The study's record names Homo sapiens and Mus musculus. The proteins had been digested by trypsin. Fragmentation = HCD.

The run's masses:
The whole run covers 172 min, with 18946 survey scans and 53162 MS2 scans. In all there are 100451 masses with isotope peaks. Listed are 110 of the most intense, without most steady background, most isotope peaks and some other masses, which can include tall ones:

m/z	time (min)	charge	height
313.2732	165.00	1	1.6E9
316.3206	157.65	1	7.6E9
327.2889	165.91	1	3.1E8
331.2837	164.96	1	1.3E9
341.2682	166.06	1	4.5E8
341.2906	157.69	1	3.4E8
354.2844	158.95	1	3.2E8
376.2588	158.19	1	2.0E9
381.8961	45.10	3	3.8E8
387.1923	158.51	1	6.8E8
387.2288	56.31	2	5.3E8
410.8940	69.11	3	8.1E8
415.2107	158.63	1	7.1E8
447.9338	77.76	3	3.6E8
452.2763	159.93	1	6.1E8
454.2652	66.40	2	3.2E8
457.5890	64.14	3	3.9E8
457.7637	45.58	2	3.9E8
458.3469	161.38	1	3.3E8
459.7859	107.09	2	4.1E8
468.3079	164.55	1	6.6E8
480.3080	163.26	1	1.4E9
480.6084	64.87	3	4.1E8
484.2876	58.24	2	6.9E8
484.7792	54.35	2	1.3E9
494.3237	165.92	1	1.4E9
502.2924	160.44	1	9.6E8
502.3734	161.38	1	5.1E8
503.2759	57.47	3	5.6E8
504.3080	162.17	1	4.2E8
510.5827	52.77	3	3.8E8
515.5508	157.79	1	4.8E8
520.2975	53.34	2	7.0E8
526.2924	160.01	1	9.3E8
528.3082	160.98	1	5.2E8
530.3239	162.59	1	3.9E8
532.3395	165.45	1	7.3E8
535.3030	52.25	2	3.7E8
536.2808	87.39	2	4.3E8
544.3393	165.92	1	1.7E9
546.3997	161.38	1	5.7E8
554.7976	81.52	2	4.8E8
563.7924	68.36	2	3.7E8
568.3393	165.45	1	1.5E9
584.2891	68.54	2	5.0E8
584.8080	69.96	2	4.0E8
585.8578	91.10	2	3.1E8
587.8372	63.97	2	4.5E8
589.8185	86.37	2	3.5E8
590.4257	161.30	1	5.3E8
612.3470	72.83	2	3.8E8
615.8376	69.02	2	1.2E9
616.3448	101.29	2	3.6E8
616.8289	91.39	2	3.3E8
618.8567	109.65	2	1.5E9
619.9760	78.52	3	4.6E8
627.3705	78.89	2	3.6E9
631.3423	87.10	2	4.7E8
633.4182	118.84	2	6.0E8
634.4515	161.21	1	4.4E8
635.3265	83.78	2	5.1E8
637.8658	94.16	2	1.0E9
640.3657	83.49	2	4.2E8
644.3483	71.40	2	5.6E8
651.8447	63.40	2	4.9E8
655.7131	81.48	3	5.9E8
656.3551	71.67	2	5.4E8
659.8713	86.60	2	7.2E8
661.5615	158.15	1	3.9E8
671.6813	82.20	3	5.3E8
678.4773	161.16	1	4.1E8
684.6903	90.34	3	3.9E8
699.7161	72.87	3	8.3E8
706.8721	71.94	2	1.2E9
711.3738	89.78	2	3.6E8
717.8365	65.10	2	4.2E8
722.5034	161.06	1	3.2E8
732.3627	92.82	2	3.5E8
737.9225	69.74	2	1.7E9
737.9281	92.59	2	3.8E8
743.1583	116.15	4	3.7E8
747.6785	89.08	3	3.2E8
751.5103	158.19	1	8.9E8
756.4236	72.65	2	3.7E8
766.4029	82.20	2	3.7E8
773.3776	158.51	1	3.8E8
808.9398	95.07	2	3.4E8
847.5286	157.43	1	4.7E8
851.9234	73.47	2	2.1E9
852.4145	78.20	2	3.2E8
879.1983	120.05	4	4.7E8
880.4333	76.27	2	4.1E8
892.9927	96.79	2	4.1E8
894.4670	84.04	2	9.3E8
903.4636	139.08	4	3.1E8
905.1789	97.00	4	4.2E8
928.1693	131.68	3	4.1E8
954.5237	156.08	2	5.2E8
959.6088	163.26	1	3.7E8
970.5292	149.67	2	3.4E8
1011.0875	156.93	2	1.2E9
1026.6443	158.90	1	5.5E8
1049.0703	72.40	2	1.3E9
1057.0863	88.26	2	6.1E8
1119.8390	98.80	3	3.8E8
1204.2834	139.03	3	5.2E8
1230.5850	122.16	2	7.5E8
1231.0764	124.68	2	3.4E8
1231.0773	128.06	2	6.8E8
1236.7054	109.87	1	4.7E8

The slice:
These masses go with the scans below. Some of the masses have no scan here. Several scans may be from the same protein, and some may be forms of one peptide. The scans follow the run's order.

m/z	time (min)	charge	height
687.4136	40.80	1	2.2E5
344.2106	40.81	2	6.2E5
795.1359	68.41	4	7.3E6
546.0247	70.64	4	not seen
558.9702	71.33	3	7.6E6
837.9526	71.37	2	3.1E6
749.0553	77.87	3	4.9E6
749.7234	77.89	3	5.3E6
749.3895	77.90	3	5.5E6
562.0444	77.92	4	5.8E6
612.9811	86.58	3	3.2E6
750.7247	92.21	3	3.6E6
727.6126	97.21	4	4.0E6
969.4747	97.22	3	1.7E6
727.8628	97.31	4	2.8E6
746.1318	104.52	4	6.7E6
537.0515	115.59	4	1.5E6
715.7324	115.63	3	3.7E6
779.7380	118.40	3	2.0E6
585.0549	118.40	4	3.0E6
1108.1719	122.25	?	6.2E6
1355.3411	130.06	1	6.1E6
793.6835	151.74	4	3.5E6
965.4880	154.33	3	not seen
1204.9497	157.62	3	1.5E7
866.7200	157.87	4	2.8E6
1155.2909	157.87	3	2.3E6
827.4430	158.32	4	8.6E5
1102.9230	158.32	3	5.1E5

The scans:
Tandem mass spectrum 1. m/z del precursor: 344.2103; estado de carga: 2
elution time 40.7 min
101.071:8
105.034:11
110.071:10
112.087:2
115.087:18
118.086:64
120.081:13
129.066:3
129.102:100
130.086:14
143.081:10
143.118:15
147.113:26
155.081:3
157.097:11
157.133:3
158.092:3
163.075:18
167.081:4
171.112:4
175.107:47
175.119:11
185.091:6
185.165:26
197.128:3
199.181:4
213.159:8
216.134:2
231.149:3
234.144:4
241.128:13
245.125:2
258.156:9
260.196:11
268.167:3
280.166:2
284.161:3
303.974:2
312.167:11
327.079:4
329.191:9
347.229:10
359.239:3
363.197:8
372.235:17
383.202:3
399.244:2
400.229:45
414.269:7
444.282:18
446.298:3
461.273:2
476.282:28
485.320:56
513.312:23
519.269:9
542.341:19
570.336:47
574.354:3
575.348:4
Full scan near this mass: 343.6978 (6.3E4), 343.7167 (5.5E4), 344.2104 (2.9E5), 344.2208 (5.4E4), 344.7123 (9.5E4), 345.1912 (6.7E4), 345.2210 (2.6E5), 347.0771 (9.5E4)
Proposed sequence: TRAALGV
Certainty: 0.95
Source protein: Alpha-fetoprotein (AFP, P02771, Homo sapiens)
Annotated peaks:
- y1, 118.086
- a5, 485.320
- b6, 570.336
- y2, 175.107
- b4, 400.229
- b5, 513.312
- a6, 542.341
- a4, 372.235
- b2-NH3, 241.128
- y2-H2O, 157.097
- b3-NH3, 312.167
- b2, 258.156
- b3, 329.191
- b4-NH3, 383.202
- imm R-NH3, 112.087

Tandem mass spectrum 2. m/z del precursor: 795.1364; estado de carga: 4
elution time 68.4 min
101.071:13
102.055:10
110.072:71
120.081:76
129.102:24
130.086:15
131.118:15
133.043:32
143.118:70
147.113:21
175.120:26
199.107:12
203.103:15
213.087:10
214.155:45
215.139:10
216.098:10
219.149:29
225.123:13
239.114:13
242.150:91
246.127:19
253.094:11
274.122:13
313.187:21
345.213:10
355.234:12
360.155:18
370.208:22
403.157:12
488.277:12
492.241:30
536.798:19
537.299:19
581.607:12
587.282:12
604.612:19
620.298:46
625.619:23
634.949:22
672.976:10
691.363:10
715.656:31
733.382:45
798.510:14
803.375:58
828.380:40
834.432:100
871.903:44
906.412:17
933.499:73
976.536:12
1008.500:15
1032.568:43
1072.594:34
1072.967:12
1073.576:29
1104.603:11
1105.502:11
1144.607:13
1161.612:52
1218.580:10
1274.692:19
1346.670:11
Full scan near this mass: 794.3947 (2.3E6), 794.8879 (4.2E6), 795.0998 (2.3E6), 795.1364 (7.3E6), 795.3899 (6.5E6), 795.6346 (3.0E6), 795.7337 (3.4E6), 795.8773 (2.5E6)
Proposed sequence: GREQSLQC[Carbamidomethyl]RYPTEHC[Carbamidomethyl]IEVVTLQSTER with an M+1 precursor
Certainty: 0.90
Source protein: Urokinase plasminogen activator surface receptor (Plaur, P35456)
Annotated peaks:
- y7, 834.432
- int. LQ, 242.150
- y8, 933.499
- imm H, 110.072
- b13++, 803.375
- y10, 1161.612
- y5, 620.298
- int. LQ-CO, 214.155
- y6, 733.382
- b14++, 871.903
- y9, 1032.568
- imm C(cam), 133.043
- b17+++, 715.656
- y4, 492.241
- y1, 175.120
- b15+++, 634.949
- int. C[Carbamidomethyl]I-CO, 246.127
- y11, 1274.692
- imm Q, 101.071
- int. C[Carbamidomethyl]I, 274.122
- b14+++, 581.607
- int. PT, 199.107
- int. TL, 215.139
- imm E, 102.055
- int. QS, 216.098

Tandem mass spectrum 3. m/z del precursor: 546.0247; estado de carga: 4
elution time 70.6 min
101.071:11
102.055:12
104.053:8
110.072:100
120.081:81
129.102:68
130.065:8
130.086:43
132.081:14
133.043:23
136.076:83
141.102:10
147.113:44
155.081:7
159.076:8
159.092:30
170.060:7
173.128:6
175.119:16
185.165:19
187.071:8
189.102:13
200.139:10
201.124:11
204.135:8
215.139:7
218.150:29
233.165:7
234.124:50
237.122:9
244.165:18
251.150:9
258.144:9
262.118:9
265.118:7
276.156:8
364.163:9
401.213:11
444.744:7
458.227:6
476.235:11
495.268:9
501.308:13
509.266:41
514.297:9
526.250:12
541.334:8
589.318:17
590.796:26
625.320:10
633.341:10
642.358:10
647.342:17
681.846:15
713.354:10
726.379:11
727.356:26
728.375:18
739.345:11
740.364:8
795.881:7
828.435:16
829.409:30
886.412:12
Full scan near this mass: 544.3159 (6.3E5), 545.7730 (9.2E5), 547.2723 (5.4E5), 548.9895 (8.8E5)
Proposed sequence: RRQNVAYEYLC[Carbamidomethyl]HLEEAK with an M+2 precursor
Certainty: 0.99
Source protein: Ras GTPase-activating-like protein IQGAP1 (Iqgap1, Q9JKF1)
Annotated peaks:
- imm H, 110.072
- imm Y, 136.076
- y1-H2O, 129.102
- y1, 147.113
- y1-NH3, 130.086
- b8++, 509.266
- y2, 218.150
- b9++, 590.796
- b11++, 727.356
- imm C(cam), 133.043
- y5, 589.318
- b10++, 647.342
- imm E, 102.055
- y7, 886.412
- y6, 726.379
- y2-NH3, 201.124
- imm Q, 101.071
- y4, 476.235
- y2-H2O, 200.139
- int. HL, 251.150
- b12++, 795.881
- b7++, 444.744
- y4-H2O, 458.227

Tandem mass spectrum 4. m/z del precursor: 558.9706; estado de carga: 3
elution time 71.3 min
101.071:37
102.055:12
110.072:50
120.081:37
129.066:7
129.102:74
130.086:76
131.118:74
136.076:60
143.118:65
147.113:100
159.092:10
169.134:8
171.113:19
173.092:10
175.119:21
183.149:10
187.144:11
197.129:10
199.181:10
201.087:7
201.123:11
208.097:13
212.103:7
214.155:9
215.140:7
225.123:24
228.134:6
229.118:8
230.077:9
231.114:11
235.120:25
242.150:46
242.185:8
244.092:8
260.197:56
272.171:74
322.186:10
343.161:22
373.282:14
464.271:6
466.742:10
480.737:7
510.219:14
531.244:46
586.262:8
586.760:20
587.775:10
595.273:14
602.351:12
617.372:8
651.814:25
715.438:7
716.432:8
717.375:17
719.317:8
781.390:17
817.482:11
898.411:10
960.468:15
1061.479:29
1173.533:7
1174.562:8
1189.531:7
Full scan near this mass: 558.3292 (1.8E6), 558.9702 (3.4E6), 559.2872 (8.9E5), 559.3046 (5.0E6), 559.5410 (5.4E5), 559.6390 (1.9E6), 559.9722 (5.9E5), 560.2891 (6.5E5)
Proposed sequence: LQYFRDHINDIIK
Certainty: 0.99
Source protein: Ras GTPase-activating-like protein IQGAP1 (Iqgap1, Q9JKF1)
Annotated peaks:
- y1, 147.113
- y1-NH3, 130.086
- y1-H2O, 129.102
- imm Y, 136.076
- y2, 260.197
- imm H, 110.072
- b2, 242.150
- imm Q, 101.071
- imm F, 120.081
- b10++, 651.814
- b2-NH3, 225.123
- int. IND, 343.161
- y11++, 717.375
- b7, 960.468
- y3, 373.282
- y5, 602.351
- y3++, 187.144
- int. DI-CO, 201.123
- a2, 214.155
- int. ND, 230.077
- int. DI, 229.118
- y2-H2O, 242.185
- y6, 715.438
- b7++, 480.737
- int. IN, 228.134

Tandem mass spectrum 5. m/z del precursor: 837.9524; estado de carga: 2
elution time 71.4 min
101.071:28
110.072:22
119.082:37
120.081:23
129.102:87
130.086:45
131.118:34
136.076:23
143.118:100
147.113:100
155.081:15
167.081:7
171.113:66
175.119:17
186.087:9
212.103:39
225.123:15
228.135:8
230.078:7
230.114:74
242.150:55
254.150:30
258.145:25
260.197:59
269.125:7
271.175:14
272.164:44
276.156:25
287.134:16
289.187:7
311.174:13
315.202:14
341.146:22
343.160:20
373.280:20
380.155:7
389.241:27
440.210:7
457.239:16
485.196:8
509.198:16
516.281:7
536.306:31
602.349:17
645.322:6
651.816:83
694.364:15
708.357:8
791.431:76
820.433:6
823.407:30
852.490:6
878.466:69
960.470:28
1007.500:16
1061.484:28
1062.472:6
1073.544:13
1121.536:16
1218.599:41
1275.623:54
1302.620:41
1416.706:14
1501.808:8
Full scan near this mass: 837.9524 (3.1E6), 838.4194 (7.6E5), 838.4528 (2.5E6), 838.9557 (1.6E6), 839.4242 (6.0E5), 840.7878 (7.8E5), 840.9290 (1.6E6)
Same neutral mass as scan 4, at another charge and at about the same time. Shared peaks include that scan's b2, b7, b10++, y1, y2, y3 and y5.
Proposed sequence: LQYFRDHINDIIK
Certainty: 0.99
Source protein: Ras GTPase-activating-like protein IQGAP1 (Iqgap1, Q9JKF1)
Annotated peaks:
- y1, 147.113
- y1-H2O, 129.102
- b10++, 651.816
- y2, 260.197
- b2, 242.150
- y1-NH3, 130.086
- b10, 1302.620
- b6, 823.407
- b7, 960.470
- imm Q, 101.071
- imm Y, 136.076
- imm F, 120.081
- imm H, 110.072
- y3, 373.280
- int. IND, 343.160
- y5, 602.349
- b2-NH3, 225.123
- b8, 1073.544
- b11++, 708.357
- y7, 852.490

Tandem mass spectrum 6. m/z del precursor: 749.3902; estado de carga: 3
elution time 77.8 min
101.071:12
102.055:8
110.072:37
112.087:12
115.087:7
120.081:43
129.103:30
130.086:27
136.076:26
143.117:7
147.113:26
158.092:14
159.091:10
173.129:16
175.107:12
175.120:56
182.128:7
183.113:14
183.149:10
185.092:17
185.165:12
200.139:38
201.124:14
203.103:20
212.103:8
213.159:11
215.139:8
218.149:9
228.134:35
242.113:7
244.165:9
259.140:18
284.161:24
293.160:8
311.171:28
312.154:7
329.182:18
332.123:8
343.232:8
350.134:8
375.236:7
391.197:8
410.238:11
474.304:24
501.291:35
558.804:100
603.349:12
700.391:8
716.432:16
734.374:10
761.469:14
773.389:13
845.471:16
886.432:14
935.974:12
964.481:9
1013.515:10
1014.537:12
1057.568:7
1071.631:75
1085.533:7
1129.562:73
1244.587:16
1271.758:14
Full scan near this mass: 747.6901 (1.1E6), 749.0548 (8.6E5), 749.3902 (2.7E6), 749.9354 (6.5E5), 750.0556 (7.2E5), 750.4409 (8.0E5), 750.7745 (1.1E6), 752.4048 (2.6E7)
Proposed sequence: TTVLREWQDDRELEVVTR with an M+1 precursor
Certainty: 0.99
Source protein: Urokinase plasminogen activator surface receptor (Plaur, P35456)
Annotated peaks:
- y9++, 558.804
- b9, 1129.562
- y1, 175.120
- y8++, 501.291
- y4, 474.304
- b3-H2O, 284.161
- b2, 203.103
- y2-NH3, 259.140
- b2-H2O, 185.092
- b10, 1244.587
- int. TV-CO, 173.129
- y6, 716.432
- y7, 845.471
- int. TV-H2O, 183.113
- int. TV, 201.124
- b14++, 886.432
- y1-NH3, 158.092
- y12++, 773.389
- a2, 175.107
- imm Q, 101.071
- b15++, 935.974
- y5, 603.349
- imm R-NH3, 112.087
- int. VL-CO, 185.165
- b8, 1014.537
- int. VL, 213.159
- imm W, 159.091
- y16-NH3++, 1013.515
- b6, 700.391
- imm E, 102.055
- y3, 375.236

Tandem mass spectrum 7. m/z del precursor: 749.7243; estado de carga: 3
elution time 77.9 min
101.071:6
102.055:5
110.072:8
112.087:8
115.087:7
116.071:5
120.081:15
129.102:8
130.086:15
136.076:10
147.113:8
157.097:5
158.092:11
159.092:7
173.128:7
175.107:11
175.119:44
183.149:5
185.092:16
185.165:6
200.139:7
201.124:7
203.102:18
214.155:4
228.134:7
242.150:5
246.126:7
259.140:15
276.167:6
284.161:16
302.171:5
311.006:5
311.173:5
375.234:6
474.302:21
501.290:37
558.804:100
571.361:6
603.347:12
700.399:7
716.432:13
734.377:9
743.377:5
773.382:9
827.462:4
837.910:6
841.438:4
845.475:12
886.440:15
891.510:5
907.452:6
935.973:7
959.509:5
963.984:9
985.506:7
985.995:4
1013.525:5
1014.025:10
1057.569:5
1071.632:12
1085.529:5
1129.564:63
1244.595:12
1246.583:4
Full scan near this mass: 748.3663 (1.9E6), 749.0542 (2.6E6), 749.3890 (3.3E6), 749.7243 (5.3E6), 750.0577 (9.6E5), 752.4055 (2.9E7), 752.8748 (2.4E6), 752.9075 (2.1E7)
Proposed sequence: TTVLREWQDDRELEVVTR with an M+2 precursor
Certainty: 0.99
Source protein: Urokinase plasminogen activator surface receptor (Plaur, P35456)
Annotated peaks:
- y9++, 558.804
- b9, 1129.564
- y1, 175.119
- y8++, 501.290
- y4, 474.302
- b2, 203.102
- b2-H2O, 185.092
- b3-H2O, 284.161
- y2-NH3, 259.140
- b14++, 886.440
- y6, 716.432
- y7, 845.475
- y5, 603.347
- b10, 1244.595
- y1-NH3, 158.092
- a2, 175.107
- y16-NH3++ 13C, 1014.025
- y15-NH3++, 963.984
- y12++, 773.382
- imm R-NH3, 112.087
- int. TV, 201.124
- b15++, 935.973
- int. TV-CO, 173.128
- imm W, 159.092
- b16++, 985.506
- b6, 700.399
- imm Q, 101.071
- y2, 276.167
- y13++, 837.910
- y14-NH3++, 907.452
- b5, 571.361
- y3, 375.234
- y16-NH3++, 1013.525
- prec-NH3+++, 743.377
- imm E, 102.055
- b3, 302.171
- y7-H2O, 827.462

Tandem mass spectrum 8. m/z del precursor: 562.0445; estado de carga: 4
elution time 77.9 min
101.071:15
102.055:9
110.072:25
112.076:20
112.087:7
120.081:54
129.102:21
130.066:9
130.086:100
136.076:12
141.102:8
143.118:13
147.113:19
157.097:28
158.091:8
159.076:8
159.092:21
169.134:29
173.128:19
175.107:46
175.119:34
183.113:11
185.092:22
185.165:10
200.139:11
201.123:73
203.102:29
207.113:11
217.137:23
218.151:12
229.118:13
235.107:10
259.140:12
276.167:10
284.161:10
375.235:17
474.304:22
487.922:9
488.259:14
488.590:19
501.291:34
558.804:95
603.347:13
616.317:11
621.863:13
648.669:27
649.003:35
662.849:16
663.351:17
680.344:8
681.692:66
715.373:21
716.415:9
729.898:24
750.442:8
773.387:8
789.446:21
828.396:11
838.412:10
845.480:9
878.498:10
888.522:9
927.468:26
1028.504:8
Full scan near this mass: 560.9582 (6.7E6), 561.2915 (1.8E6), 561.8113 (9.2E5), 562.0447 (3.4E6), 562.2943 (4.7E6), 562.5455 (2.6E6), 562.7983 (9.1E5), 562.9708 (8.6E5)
Proposed sequence: TTVLREWQDDRELEVVTR
Certainty: 0.99
Source protein: Urokinase plasminogen activator surface receptor (Plaur, P35456)
Annotated peaks:
- y9++, 558.804
- int. TV, 201.123
- y16+++, 681.692
- a2, 175.107
- y15+++ 13C, 649.003
- y1, 175.119
- y8++, 501.291
- b2, 203.102
- y15+++, 648.669
- b2-H2O, 185.092
- y4, 474.304
- imm W, 159.092
- y17+++, 715.373
- int. TV-CO, 173.128
- y3, 375.235
- imm Q, 101.071
- int. EV, 229.118
- y5, 603.347
- y2-NH3, 259.140
- int. TV-H2O, 183.113
- y10++, 616.317
- y2, 276.167
- b3-H2O, 284.161
- imm E, 102.055
- y7, 845.480
- y11++, 680.344
- y1-NH3, 158.091
- y12++, 773.387
- imm R-NH3, 112.087

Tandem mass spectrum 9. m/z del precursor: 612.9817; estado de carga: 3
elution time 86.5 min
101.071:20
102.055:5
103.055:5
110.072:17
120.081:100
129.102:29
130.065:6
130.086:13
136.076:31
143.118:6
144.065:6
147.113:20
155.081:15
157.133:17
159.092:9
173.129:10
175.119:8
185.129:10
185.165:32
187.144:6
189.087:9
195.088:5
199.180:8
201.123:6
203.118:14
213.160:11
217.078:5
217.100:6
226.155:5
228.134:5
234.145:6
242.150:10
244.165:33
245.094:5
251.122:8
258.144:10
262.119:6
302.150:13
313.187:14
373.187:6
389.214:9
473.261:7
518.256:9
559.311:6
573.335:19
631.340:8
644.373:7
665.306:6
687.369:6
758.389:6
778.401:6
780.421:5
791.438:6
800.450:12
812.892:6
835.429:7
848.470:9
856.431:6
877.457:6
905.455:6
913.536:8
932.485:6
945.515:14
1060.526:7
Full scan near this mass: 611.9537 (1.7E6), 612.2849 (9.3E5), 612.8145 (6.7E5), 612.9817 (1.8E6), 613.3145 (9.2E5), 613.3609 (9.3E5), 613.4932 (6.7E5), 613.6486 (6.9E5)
Proposed sequence: VLMEREFPGFLENQK
Certainty: 0.99
Source protein: Protein S100-A10 (S100a10, P08207)
Annotated peaks:
- imm F, 120.081
- a2, 185.165
- y1-H2O, 129.102
- y1, 147.113
- imm Q, 101.071
- int. FPG, 302.150
- y1-NH3, 130.086
- b2, 213.160
- y2-NH3, 258.144
- y3, 389.214
- y4, 518.256
- y4-NH3++, 251.122
- y5, 631.340
- y7, 835.429
- y8, 932.485
- a7, 877.457
- y13++, 812.892
- b7, 905.455
- b6, 758.389
- y6, 778.401
- imm E, 102.055
Likely also present: ALQILQSIDPK (2+, m/z 613.36): b2 185.129, y2 244.165, b3 313.187, y5 559.311, y6 687.369, y7 800.450, y8 913.536

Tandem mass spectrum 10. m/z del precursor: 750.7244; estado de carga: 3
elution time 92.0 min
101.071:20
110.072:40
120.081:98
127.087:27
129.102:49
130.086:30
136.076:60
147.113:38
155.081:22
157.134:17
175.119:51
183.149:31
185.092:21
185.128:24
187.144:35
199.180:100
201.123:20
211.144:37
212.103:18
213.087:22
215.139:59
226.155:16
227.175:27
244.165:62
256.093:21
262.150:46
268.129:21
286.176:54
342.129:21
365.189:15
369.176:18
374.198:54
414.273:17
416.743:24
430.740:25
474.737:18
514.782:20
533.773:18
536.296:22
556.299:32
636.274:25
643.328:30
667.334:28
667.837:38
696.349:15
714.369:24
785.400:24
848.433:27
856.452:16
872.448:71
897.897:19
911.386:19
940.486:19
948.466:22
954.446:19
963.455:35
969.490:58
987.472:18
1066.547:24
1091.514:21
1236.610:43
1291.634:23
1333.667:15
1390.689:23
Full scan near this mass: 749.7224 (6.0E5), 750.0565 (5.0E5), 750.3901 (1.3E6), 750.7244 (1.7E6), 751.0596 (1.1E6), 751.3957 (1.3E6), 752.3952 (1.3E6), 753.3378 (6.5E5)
Proposed sequence: ELRHPNIVSLQDVLMQDSR
Certainty: 0.99
Source protein: Cyclin-dependent kinase 1 (Cdk1, P11440)
Annotated peaks:
- a2, 215.139
- b6++, 374.198
- y1, 175.119
- y2, 262.150
- imm H, 110.072
- y8, 963.455
- y7, 848.433
- b7++, 430.740
- y5, 636.274
- y12, 1390.689
- y11, 1291.634
- b4, 536.296
- y9, 1091.514
- imm Q, 101.071
- b9-H2O++, 514.782
- b6-H2O++, 365.189

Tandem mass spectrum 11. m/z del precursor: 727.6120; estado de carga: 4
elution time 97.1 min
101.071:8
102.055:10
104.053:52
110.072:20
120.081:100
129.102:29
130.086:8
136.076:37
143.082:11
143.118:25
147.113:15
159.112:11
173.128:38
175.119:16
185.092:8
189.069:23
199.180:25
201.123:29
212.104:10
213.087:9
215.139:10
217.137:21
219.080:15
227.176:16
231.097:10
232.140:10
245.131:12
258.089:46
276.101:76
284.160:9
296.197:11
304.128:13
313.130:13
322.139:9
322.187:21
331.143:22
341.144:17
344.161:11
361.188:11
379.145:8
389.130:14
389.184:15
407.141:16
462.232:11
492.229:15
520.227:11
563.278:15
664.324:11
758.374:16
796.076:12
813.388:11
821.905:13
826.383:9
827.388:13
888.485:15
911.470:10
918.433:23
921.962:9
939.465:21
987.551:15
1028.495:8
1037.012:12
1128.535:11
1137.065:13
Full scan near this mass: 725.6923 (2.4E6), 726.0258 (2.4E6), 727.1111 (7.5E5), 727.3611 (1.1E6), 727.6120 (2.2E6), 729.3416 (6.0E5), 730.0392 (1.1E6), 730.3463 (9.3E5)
Proposed sequence: MGSMIISLTETVC[Carbamidomethyl]ATNLC[Carbamidomethyl]NRPRPGAR with an M+2 precursor
Certainty: 0.90
Source protein: Urokinase plasminogen activator surface receptor (Plaur, P35456)
Annotated peaks:
- b3, 276.101
- imm M, 104.053
- b3-H2O, 258.089
- b2, 189.069
- int. VC[Carbamidomethyl]A, 331.143
- b4, 407.141
- y20+++, 758.374
- y1, 175.119
- int. GSMI, 389.184
- a5, 492.229
- b4-H2O, 389.130
- y14++, 821.905
- y20++, 1137.065
- y21+++, 796.076
- y18++, 1037.012
- y14-NH3++, 813.388
- b5, 520.227
- imm E, 102.055
- y16++, 921.962
- a4, 379.145
- y18-NH3++, 1028.495

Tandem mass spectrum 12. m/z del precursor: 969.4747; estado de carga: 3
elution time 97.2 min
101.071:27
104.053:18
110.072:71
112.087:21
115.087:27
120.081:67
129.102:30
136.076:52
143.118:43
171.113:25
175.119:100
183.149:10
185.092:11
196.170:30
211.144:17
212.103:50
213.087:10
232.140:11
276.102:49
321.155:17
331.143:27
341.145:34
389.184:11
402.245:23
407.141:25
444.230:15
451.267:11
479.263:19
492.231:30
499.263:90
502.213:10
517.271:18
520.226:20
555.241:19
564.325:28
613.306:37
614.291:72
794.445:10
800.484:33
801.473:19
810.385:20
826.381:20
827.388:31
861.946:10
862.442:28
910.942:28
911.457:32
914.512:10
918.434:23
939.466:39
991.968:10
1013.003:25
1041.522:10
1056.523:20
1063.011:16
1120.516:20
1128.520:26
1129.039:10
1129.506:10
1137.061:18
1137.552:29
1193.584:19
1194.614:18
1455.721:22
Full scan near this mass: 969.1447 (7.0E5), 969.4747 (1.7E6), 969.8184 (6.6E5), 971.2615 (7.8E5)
Proposed sequence: MGSMIISLTETVC[Carbamidomethyl]ATN[Deamidated]LC[Carbamidomethyl]NRPRPGAR
Certainty: 0.25
Not ruled out: MGSMIISLTETVC[Carbamidomethyl]ATNLC[Carbamidomethyl]N[Deamidated]RPRPGAR - 0.25; MGSMIISLTETVC[Carbamidomethyl]ATNLC[Carbamidomethyl]NRPRPGAR with an M+1 precursor - 0.10
Deamidation and a 13C precursor both add about 1 Da.
Source protein: Urokinase plasminogen activator surface receptor (Plaur, P35456), if the peptide is right
Annotated peaks (best match):
- y1, 175.119
- b3, 276.102
- a5, 492.231
- y20++, 1137.552
- b4, 407.141
- imm R-NH3, 112.087
- b5, 520.226
- imm M, 104.053
- b5-H2O, 502.213
- y20-NH3++, 1129.039

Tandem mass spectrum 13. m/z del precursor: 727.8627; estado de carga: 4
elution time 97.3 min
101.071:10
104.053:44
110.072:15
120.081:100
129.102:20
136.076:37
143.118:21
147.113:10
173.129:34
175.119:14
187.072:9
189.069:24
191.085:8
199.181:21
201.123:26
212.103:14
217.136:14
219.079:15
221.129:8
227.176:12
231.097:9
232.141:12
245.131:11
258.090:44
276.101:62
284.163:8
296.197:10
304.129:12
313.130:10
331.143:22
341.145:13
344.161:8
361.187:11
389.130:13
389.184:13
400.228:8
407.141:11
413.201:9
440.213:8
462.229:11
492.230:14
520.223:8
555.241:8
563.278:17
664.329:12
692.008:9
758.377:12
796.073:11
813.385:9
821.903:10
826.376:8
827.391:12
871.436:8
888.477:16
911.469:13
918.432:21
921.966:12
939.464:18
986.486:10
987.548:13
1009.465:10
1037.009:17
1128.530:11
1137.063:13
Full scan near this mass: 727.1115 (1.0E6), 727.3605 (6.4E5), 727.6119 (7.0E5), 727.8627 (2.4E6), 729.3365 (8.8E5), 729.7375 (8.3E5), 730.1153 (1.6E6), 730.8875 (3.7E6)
Proposed sequence: MGSMIISLTETVC[Carbamidomethyl]ATNLC[Carbamidomethyl]NRPRPGAR with an M+3 precursor
Certainty: 0.90
Source protein: Urokinase plasminogen activator surface receptor (Plaur, P35456)
Annotated peaks:
- b3, 276.101
- b3-H2O, 258.090
- imm M, 104.053
- b2, 189.069
- int. VC[Carbamidomethyl]A, 331.143
- y18++, 1037.009
- y1, 175.119
- a5, 492.230
- y20++, 1137.063
- b4-H2O, 389.130
- int. GSMI, 389.184
- y20+++, 758.377
- y16++, 921.966
- b4, 407.141
- y21+++, 796.073
- y14++, 821.903
- y17++, 986.486
- y14-NH3++, 813.385
- y4, 400.228
- b5, 520.223
- y15++, 871.436

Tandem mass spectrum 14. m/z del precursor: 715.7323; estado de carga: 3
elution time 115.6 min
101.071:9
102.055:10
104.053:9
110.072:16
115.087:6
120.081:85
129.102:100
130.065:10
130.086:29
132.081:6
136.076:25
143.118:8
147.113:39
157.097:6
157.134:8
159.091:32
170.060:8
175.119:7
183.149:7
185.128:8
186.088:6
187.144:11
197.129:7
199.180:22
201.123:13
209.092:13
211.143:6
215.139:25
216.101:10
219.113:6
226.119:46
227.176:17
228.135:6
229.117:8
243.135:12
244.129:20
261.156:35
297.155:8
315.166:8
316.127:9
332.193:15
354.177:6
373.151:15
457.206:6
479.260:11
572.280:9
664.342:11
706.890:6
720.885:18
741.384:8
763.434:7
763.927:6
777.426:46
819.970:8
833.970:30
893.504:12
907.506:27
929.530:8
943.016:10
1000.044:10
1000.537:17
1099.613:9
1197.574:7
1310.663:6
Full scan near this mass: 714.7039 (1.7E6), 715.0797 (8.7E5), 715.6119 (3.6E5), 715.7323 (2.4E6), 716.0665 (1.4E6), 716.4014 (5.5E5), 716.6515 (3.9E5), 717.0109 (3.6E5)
Proposed sequence: IINDREMRDAIILIFANK
Certainty: 0.99
Source protein: ADP-ribosylation factor 6 (Arf6, P62331)
Annotated peaks:
- y1-H2O, 129.102
- imm F, 120.081
- b13++, 777.426
- y1, 147.113
- y2, 261.156
- b14++, 833.970
- y1-NH3, 130.086
- b15++, 907.506
- a2, 199.180
- y2-NH3, 244.129
- b12++, 720.885
- b2, 227.176
- y3, 332.193
- y4, 479.260
- b11++, 664.342
- b16++, 943.016
- imm E, 102.055
- b17++, 1000.044
- b9++, 572.280
- imm M, 104.053
- y3-NH3, 315.166
- b6, 741.384
- int. AI, 185.128
- int. AI-CO, 157.134
- b10-NH3, 1197.574
- int. IN, 228.135
- int. AN, 186.088
- int. FA, 219.113
- b11-NH3, 1310.663

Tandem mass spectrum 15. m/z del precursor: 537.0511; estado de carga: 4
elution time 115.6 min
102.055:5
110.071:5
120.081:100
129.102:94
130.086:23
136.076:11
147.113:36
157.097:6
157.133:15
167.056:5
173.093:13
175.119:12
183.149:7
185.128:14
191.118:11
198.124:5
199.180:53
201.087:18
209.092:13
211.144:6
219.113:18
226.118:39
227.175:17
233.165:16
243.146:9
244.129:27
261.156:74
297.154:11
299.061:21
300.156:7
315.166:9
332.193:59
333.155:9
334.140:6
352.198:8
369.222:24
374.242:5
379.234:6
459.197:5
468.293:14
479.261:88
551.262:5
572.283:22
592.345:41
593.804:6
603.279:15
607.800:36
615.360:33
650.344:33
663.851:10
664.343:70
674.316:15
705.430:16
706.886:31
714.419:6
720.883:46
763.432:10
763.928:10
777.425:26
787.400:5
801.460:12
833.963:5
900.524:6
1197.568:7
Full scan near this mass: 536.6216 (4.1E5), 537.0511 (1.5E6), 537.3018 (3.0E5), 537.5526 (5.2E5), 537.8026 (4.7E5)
The same neutral mass as scan 14, at another charge and at about the same time. Recurring here: scan 14's b11++, b12++, b13++, b14++, y1, y2, y3 and y4.
Proposed sequence: IINDREMRDAIILIFANK
Certainty: 0.99
Source protein: ADP-ribosylation factor 6 (Arf6, P62331)
Annotated peaks:
- imm F, 120.081
- y1-H2O, 129.102
- y4, 479.261
- y2, 261.156
- b11++, 664.343
- y3, 332.193
- a2, 199.180
- b12++, 720.883
- y5, 592.345
- y1, 147.113
- b10++, 607.800
- y2-NH3, 244.129
- b13++, 777.425
- y1-NH3, 130.086
- b9++, 572.283
- int. FA, 219.113
- b2, 227.175
- y6, 705.430
- int. AI-CO, 157.133
- int. AI, 185.128
- int. FA-CO, 191.118
- int. FAN, 333.155
- y3-NH3, 315.166
- y2-H2O, 243.146
- b10-NH3, 1197.568
- int. DAI, 300.156
- imm E, 102.055
- int. LIF, 374.242
- b14++, 833.963

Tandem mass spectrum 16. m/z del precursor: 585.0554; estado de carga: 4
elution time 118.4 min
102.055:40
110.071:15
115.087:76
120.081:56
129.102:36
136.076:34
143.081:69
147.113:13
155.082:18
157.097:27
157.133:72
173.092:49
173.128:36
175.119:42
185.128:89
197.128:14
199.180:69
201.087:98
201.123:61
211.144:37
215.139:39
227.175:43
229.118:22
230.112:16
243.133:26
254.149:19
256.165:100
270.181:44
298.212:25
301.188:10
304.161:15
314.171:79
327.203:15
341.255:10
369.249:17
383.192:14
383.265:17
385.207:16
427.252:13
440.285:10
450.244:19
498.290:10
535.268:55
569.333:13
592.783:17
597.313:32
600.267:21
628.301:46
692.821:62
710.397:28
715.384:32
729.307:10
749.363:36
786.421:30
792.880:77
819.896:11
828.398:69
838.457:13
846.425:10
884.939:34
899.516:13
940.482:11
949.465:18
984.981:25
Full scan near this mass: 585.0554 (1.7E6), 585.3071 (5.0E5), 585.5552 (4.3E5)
Proposed sequence: AALLAELASLEADALREHC[Carbamidomethyl]QR
Certainty: 0.99
Source protein: UDP-N-acetylhexosamine pyrophosphorylase-like protein 1 (Uap1l1, Q3TW96)
Annotated peaks:
- b3, 256.165
- int. LAE, 314.171
- y13++, 792.880
- a2, 115.087
- y14++, 828.398
- b2, 143.081
- y11++, 692.821
- y8++, 535.268
- y10++, 628.301
- y1, 175.119
- imm E, 102.055
- y12++, 749.363
- y15++, 884.939
- int. ALL, 298.212
- y17++, 984.981
- y4, 600.267
- y16++, 949.465
- y9++, 592.783
- b4, 369.249
- int. AELA, 385.207
- imm H, 110.071
- b6, 569.333
- int. LLAE, 427.252
- y5, 729.307
- b5, 440.285
- a4, 341.255

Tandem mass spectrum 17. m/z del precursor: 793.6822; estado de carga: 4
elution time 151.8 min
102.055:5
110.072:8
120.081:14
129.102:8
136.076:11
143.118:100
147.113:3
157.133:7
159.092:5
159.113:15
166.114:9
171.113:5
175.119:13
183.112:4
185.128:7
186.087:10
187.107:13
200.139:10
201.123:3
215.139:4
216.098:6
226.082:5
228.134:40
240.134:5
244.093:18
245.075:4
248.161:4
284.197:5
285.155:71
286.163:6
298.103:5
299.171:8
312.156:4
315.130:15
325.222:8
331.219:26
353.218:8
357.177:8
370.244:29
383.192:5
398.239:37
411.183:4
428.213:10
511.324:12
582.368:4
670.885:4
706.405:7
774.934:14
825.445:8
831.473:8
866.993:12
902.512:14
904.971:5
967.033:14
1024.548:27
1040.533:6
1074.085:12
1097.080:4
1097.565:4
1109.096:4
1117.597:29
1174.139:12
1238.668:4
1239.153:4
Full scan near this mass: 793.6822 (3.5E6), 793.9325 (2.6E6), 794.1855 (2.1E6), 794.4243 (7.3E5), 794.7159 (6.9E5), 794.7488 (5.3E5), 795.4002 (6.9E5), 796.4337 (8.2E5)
Proposed sequence: [Carbamidomethyl]-IGGILANELSVDEAALHAAVIAINEAIDRR
Certainty: 0.90
Source protein: Ras GTPase-activating-like protein IQGAP1 (Iqgap1, Q9JKF1)
Annotated peaks:
- a1, 143.118
- b3, 285.155
- b2, 228.134
- b4, 398.239
- y21++, 1117.597
- a4, 370.244
- y19++, 1024.548
- y2, 331.219
- int. NE, 244.093
- int. SV-CO, 159.113
- int. ANE, 315.130
- y14++, 774.934
- y17++, 902.512
- y18++, 967.033
- y1, 175.119
- int. SV, 187.107
- y20++, 1074.085
- y22++, 1174.139
- b5, 511.324
- y16++, 866.993
- int. LANE, 428.213
- int. AN, 186.087
- a2, 200.139
- y2++, 166.114
- int. LAN, 299.171
- int. NEL, 357.177
- imm H, 110.072
- b8, 825.445
- y15++, 831.473
- int. LA-CO, 157.133
- y13++, 706.405
- int. LA, 185.128
- int. NE-CO, 216.098
- int. NE-H2O, 226.082
- imm E, 102.055
- b1, 171.113
- int. GIL, 284.197
- int. DE, 245.075
- int. LS-H2O, 183.112
- y23++, 1238.668
- y12++, 670.885
- int. LS, 201.123

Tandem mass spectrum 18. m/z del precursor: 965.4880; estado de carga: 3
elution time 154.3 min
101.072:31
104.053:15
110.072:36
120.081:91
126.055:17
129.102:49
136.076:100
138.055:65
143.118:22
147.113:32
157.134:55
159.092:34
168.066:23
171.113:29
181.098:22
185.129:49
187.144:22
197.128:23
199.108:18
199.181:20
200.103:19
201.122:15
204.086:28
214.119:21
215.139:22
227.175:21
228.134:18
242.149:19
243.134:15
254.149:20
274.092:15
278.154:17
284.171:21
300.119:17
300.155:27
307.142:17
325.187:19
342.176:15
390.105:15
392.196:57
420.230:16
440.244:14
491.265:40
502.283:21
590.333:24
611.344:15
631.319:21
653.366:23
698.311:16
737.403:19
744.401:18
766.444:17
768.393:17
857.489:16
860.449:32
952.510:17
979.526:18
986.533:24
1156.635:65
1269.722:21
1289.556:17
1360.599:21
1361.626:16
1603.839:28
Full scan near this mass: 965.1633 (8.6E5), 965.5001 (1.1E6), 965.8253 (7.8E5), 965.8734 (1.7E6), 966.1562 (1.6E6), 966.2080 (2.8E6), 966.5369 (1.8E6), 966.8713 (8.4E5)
Proposed sequence: VGFQSFLSLVAGLTIAC[Carbamidomethyl]NDYFVVNMK with an M+1 precursor
Certainty: 0.85
Source protein: Protein S100-A10 (S100a10, P08207)
Annotated peaks:
- imm Y, 136.076
- imm F, 120.081
- y3, 392.196
- a2, 129.102
- y4, 491.265
- y1, 147.113
- imm Q, 101.072
- y5, 590.333
- y11, 1360.599
- y6, 737.403
- int. AGL, 242.149
- int. VAG, 228.134
- b9, 979.526
- y2, 278.154
- y10, 1289.556
- int. C[Carbamidomethyl]ND, 390.105
- imm M, 104.053

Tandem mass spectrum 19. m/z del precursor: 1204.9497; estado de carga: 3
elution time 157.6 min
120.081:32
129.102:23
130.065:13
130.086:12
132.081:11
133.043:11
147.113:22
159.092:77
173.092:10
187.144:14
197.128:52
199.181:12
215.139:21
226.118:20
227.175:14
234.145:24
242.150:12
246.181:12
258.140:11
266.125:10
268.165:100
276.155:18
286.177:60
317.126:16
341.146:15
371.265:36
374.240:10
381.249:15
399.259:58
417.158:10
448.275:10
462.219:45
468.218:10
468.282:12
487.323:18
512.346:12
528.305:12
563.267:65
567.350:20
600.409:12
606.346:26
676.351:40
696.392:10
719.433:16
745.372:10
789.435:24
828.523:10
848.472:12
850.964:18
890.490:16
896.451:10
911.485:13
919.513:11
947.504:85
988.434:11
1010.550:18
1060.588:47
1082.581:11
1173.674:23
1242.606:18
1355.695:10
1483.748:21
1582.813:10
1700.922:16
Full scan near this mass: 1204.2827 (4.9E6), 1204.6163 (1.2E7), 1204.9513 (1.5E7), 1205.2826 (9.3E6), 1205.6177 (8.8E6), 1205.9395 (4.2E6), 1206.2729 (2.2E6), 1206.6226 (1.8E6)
Proposed sequence: EAGSPGLSLVVWAVC[Carbamidomethyl]GVFSIVGALC[Carbamidomethyl]YAELGTTISK with an M+1 precursor
Certainty: 0.90
Source protein: Large neutral amino acids transporter small subunit 1 (Slc7a5, Q9Z127)
Annotated peaks:
- int. PGL, 268.165
- imm W, 159.092
- int. SLVV, 399.259
- imm F, 120.081
- y6, 606.346
- y2, 234.145
- y1-H2O, 129.102
- y1, 147.113
- y14, 1483.748
- int. PGLSLV, 567.350
- y11, 1242.606
- b11, 1010.550
- y7, 719.433
- int. VC[Carbamidomethyl]G, 317.126
- b10, 911.485
- y1-NH3, 130.086
- y8, 848.472
- int. GAL, 242.150
- int. PGLSL, 468.282
- imm C(cam), 133.043
- y10, 1082.581
- y9, 919.513
- y4, 448.275
- a2, 173.092
- y12, 1355.695
- y15, 1582.813

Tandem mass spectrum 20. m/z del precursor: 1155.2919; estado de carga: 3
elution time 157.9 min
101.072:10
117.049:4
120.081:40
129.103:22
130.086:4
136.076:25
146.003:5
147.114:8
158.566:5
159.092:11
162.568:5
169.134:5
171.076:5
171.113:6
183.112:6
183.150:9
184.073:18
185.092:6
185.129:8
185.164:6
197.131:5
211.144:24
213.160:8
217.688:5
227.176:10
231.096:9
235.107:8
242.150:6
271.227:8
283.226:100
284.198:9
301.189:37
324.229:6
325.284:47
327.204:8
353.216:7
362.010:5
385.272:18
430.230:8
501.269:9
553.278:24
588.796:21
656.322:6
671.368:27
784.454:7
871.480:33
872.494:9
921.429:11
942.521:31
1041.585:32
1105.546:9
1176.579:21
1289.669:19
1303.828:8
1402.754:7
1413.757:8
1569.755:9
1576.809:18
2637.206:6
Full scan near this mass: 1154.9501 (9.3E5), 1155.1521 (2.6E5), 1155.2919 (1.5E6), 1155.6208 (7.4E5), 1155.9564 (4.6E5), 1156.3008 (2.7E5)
Proposed sequence: RC[Carbamidomethyl]SMLSSVLAALIGIVGSAYC[Carbamidomethyl]VIVASLGLAEGPK with an M+1 precursor
Certainty: 0.90
Source protein: Transmembrane 4 L6 family member 1 (Tm4sf1, Q64302)
Annotated peaks:
- y3, 301.189
- y9, 871.480
- y11, 1041.585
- y10, 942.521
- y7, 671.368
- imm Y, 136.076
- b10++, 553.278
- y1-H2O, 129.103
- b11, 1176.579
- b11++, 588.796
- b12, 1289.669
- y15, 1576.809
- b8, 921.429
- int. LI, 227.176
- int. VLA, 284.198
- y5, 501.269
- b10, 1105.546
- int. AY, 235.107
- y14, 1413.757
- y1, 147.114
- int. GIVG, 327.204
- int. LA, 185.129
- int. VL, 213.160
- y4, 430.230
- b13, 1402.754
- y8, 784.454
- int. IG, 171.113
- int. VL-CO, 185.164
- int. GLA, 242.150
- y1-NH3, 130.086

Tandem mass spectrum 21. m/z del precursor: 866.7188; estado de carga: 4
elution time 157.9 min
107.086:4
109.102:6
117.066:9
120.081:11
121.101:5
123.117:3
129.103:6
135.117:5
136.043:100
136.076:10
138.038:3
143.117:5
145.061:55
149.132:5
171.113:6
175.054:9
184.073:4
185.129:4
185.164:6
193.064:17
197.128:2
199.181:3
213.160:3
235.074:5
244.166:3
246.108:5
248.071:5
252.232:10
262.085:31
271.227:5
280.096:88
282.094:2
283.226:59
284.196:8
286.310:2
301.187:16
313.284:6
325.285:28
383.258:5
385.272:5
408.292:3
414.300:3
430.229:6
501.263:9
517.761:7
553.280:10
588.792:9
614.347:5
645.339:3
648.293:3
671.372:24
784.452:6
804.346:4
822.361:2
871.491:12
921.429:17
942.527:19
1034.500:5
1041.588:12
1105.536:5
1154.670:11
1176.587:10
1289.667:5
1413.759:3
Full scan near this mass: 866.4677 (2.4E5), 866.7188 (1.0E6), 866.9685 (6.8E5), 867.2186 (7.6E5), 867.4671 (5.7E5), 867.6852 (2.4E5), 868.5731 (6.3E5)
Proposed sequence: RC[Carbamidomethyl]SMLSSVLAALIGIVGSAYC[Carbamidomethyl]VIVASLGLAEGPK with an M+1 precursor
Certainty: 0.99
Source protein: Transmembrane 4 L6 family member 1 (Tm4sf1, Q64302)
Annotated peaks:
- y7, 671.372
- y10, 942.527
- b8, 921.429
- y3, 301.187
- y9, 871.491
- y11, 1041.588
- y12, 1154.670
- b11, 1176.587
- b10++, 553.280
- imm Y, 136.076
- b11++, 588.792
- y5, 501.263
- int. VLA, 284.196
- b9++, 517.761
- y4, 430.229
- y1-H2O, 129.103
- y8, 784.452
- b12, 1289.667
- y6, 614.347
- b9, 1034.500
- b10, 1105.536
- b7-H2O, 804.346
- y2, 244.166
- b12++, 645.339
- b5, 648.293
- y14, 1413.759
- b7, 822.361

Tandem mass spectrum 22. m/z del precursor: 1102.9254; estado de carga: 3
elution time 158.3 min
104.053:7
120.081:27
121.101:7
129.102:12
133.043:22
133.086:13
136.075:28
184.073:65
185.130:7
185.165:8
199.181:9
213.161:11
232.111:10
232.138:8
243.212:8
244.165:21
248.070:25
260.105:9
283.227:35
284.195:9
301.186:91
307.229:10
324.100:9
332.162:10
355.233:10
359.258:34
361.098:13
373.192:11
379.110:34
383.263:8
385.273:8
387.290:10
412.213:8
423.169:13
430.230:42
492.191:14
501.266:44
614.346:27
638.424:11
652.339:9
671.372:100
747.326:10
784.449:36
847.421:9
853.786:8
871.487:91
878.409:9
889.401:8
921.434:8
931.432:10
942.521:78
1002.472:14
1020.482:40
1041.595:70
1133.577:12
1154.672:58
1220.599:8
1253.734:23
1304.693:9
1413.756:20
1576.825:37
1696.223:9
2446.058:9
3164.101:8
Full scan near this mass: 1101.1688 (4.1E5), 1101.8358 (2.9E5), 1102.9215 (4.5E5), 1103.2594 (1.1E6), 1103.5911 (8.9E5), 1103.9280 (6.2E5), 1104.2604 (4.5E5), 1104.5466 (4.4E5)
Proposed sequence: C[Carbamidomethyl]SMLSSVLAALIGIVGSAYC[Carbamidomethyl]VIVASLGLAEGPK
Certainty: 0.99
Source protein: Transmembrane 4 L6 family member 1 (Tm4sf1, Q64302)
Annotated peaks:
- y7, 671.372
- y3, 301.186
- y9, 871.487
- y10, 942.521
- y11, 1041.595
- y12, 1154.672
- y5, 501.266
- y4, 430.230
- b10, 1020.482
- y15, 1576.825
- y8, 784.449
- b3, 379.110
- imm Y, 136.075
- y6, 614.346
- b2, 248.070
- y13, 1253.734
- a1, 133.043
- y2, 244.165
- y14, 1413.756
- b4, 492.191
- b10-H2O, 1002.472
- int. YC[Carbamidomethyl]V, 423.169
- b3-H2O, 361.098
- b11, 1133.577
- y1-H2O, 129.102
- int. VL, 213.161
- int. C[Carbamidomethyl]VI, 373.192
- b7-H2O, 747.326
- int. VLAA, 355.233
- b9-H2O, 931.432
- int. SML, 332.162
- int. C[Carbamidomethyl]V-CO, 232.111
- int. YC[Carbamidomethyl], 324.100
- b8, 878.409
- int. C[Carbamidomethyl]V, 260.105
- int. VLA, 284.195
- y4-H2O, 412.213
- int. VL-CO, 185.165
- int. IGIV, 383.263
- imm M, 104.053

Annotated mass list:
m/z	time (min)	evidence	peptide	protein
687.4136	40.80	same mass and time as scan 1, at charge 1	TRAALGV	AFP
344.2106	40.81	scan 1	TRAALGV	AFP
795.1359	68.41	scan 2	GREQSLQC[Carbamidomethyl]RYPTEHC[Carbamidomethyl]IEVVTLQSTER with an M+1 precursor	Plaur
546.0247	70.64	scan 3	RRQNVAYEYLC[Carbamidomethyl]HLEEAK with an M+2 precursor	Iqgap1
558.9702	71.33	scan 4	LQYFRDHINDIIK	Iqgap1
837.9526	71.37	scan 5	LQYFRDHINDIIK	Iqgap1
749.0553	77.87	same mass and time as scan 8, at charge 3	TTVLREWQDDRELEVVTR	Plaur
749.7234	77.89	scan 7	TTVLREWQDDRELEVVTR with an M+2 precursor	Plaur
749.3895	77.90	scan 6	TTVLREWQDDRELEVVTR with an M+1 precursor	Plaur
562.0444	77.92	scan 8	TTVLREWQDDRELEVVTR	Plaur
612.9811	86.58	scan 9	VLMEREFPGFLENQK	S100a10
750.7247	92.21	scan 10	ELRHPNIVSLQDVLMQDSR	Cdk1
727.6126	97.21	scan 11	MGSMIISLTETVC[Carbamidomethyl]ATNLC[Carbamidomethyl]NRPRPGAR with an M+2 precursor	Plaur
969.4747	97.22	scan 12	MGSMIISLTETVC[Carbamidomethyl]ATN[Deamidated]LC[Carbamidomethyl]NRPRPGAR (only a guess)	Plaur, if the peptide is right
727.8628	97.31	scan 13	MGSMIISLTETVC[Carbamidomethyl]ATNLC[Carbamidomethyl]NRPRPGAR with an M+3 precursor	Plaur
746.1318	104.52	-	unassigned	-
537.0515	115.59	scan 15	IINDREMRDAIILIFANK	Arf6
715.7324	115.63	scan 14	IINDREMRDAIILIFANK	Arf6
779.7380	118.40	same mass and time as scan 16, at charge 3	AALLAELASLEADALREHC[Carbamidomethyl]QR	Uap1l1
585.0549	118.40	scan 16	AALLAELASLEADALREHC[Carbamidomethyl]QR	Uap1l1
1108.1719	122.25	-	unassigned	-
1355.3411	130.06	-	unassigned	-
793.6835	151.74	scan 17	[Carbamidomethyl]-IGGILANELSVDEAALHAAVIAINEAIDRR	Iqgap1
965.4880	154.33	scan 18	VGFQSFLSLVAGLTIAC[Carbamidomethyl]NDYFVVNMK with an M+1 precursor	S100a10
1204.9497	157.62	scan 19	EAGSPGLSLVVWAVC[Carbamidomethyl]GVFSIVGALC[Carbamidomethyl]YAELGTTISK with an M+1 precursor	Slc7a5
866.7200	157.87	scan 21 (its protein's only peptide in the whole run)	RC[Carbamidomethyl]SMLSSVLAALIGIVGSAYC[Carbamidomethyl]VIVASLGLAEGPK with an M+1 precursor	Tm4sf1 (rests on one peptide)
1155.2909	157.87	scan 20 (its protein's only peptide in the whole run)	RC[Carbamidomethyl]SMLSSVLAALIGIVGSAYC[Carbamidomethyl]VIVASLGLAEGPK with an M+1 precursor	Tm4sf1 (rests on one peptide)
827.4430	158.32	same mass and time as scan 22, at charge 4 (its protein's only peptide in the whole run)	C[Carbamidomethyl]SMLSSVLAALIGIVGSAYC[Carbamidomethyl]VIVASLGLAEGPK	Tm4sf1 (rests on one peptide)
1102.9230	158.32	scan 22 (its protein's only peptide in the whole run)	C[Carbamidomethyl]SMLSSVLAALIGIVGSAYC[Carbamidomethyl]VIVASLGLAEGPK	Tm4sf1 (rests on one peptide)

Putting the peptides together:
- Scans 2, 6, 7, 8, 11 and 13: 3 peptides of Urokinase plasminogen activator surface receptor (Plaur, P35456). These scans cover residues 49-66, 82-107 and 132-157 of its 327 residues. Scan 12 may belong here too.
- Scans 3, 4, 5 and 17: 3 peptides of Ras GTPase-activating-like protein IQGAP1 (Iqgap1, Q9JKF1). These scans cover residues 35-51, 202-231 and 829-841 of its 1657 residues.
- Scans 9 and 18: 2 peptides of Protein S100-A10 (S100a10, P08207). These scans cover residues 33-47 and 67-92 of its 97 residues.
- Scans 20, 21 and 22: 2 peptides of Transmembrane 4 L6 family member 1 (Tm4sf1, Q64302). These scans cover residues 87-120 of its 202 residues.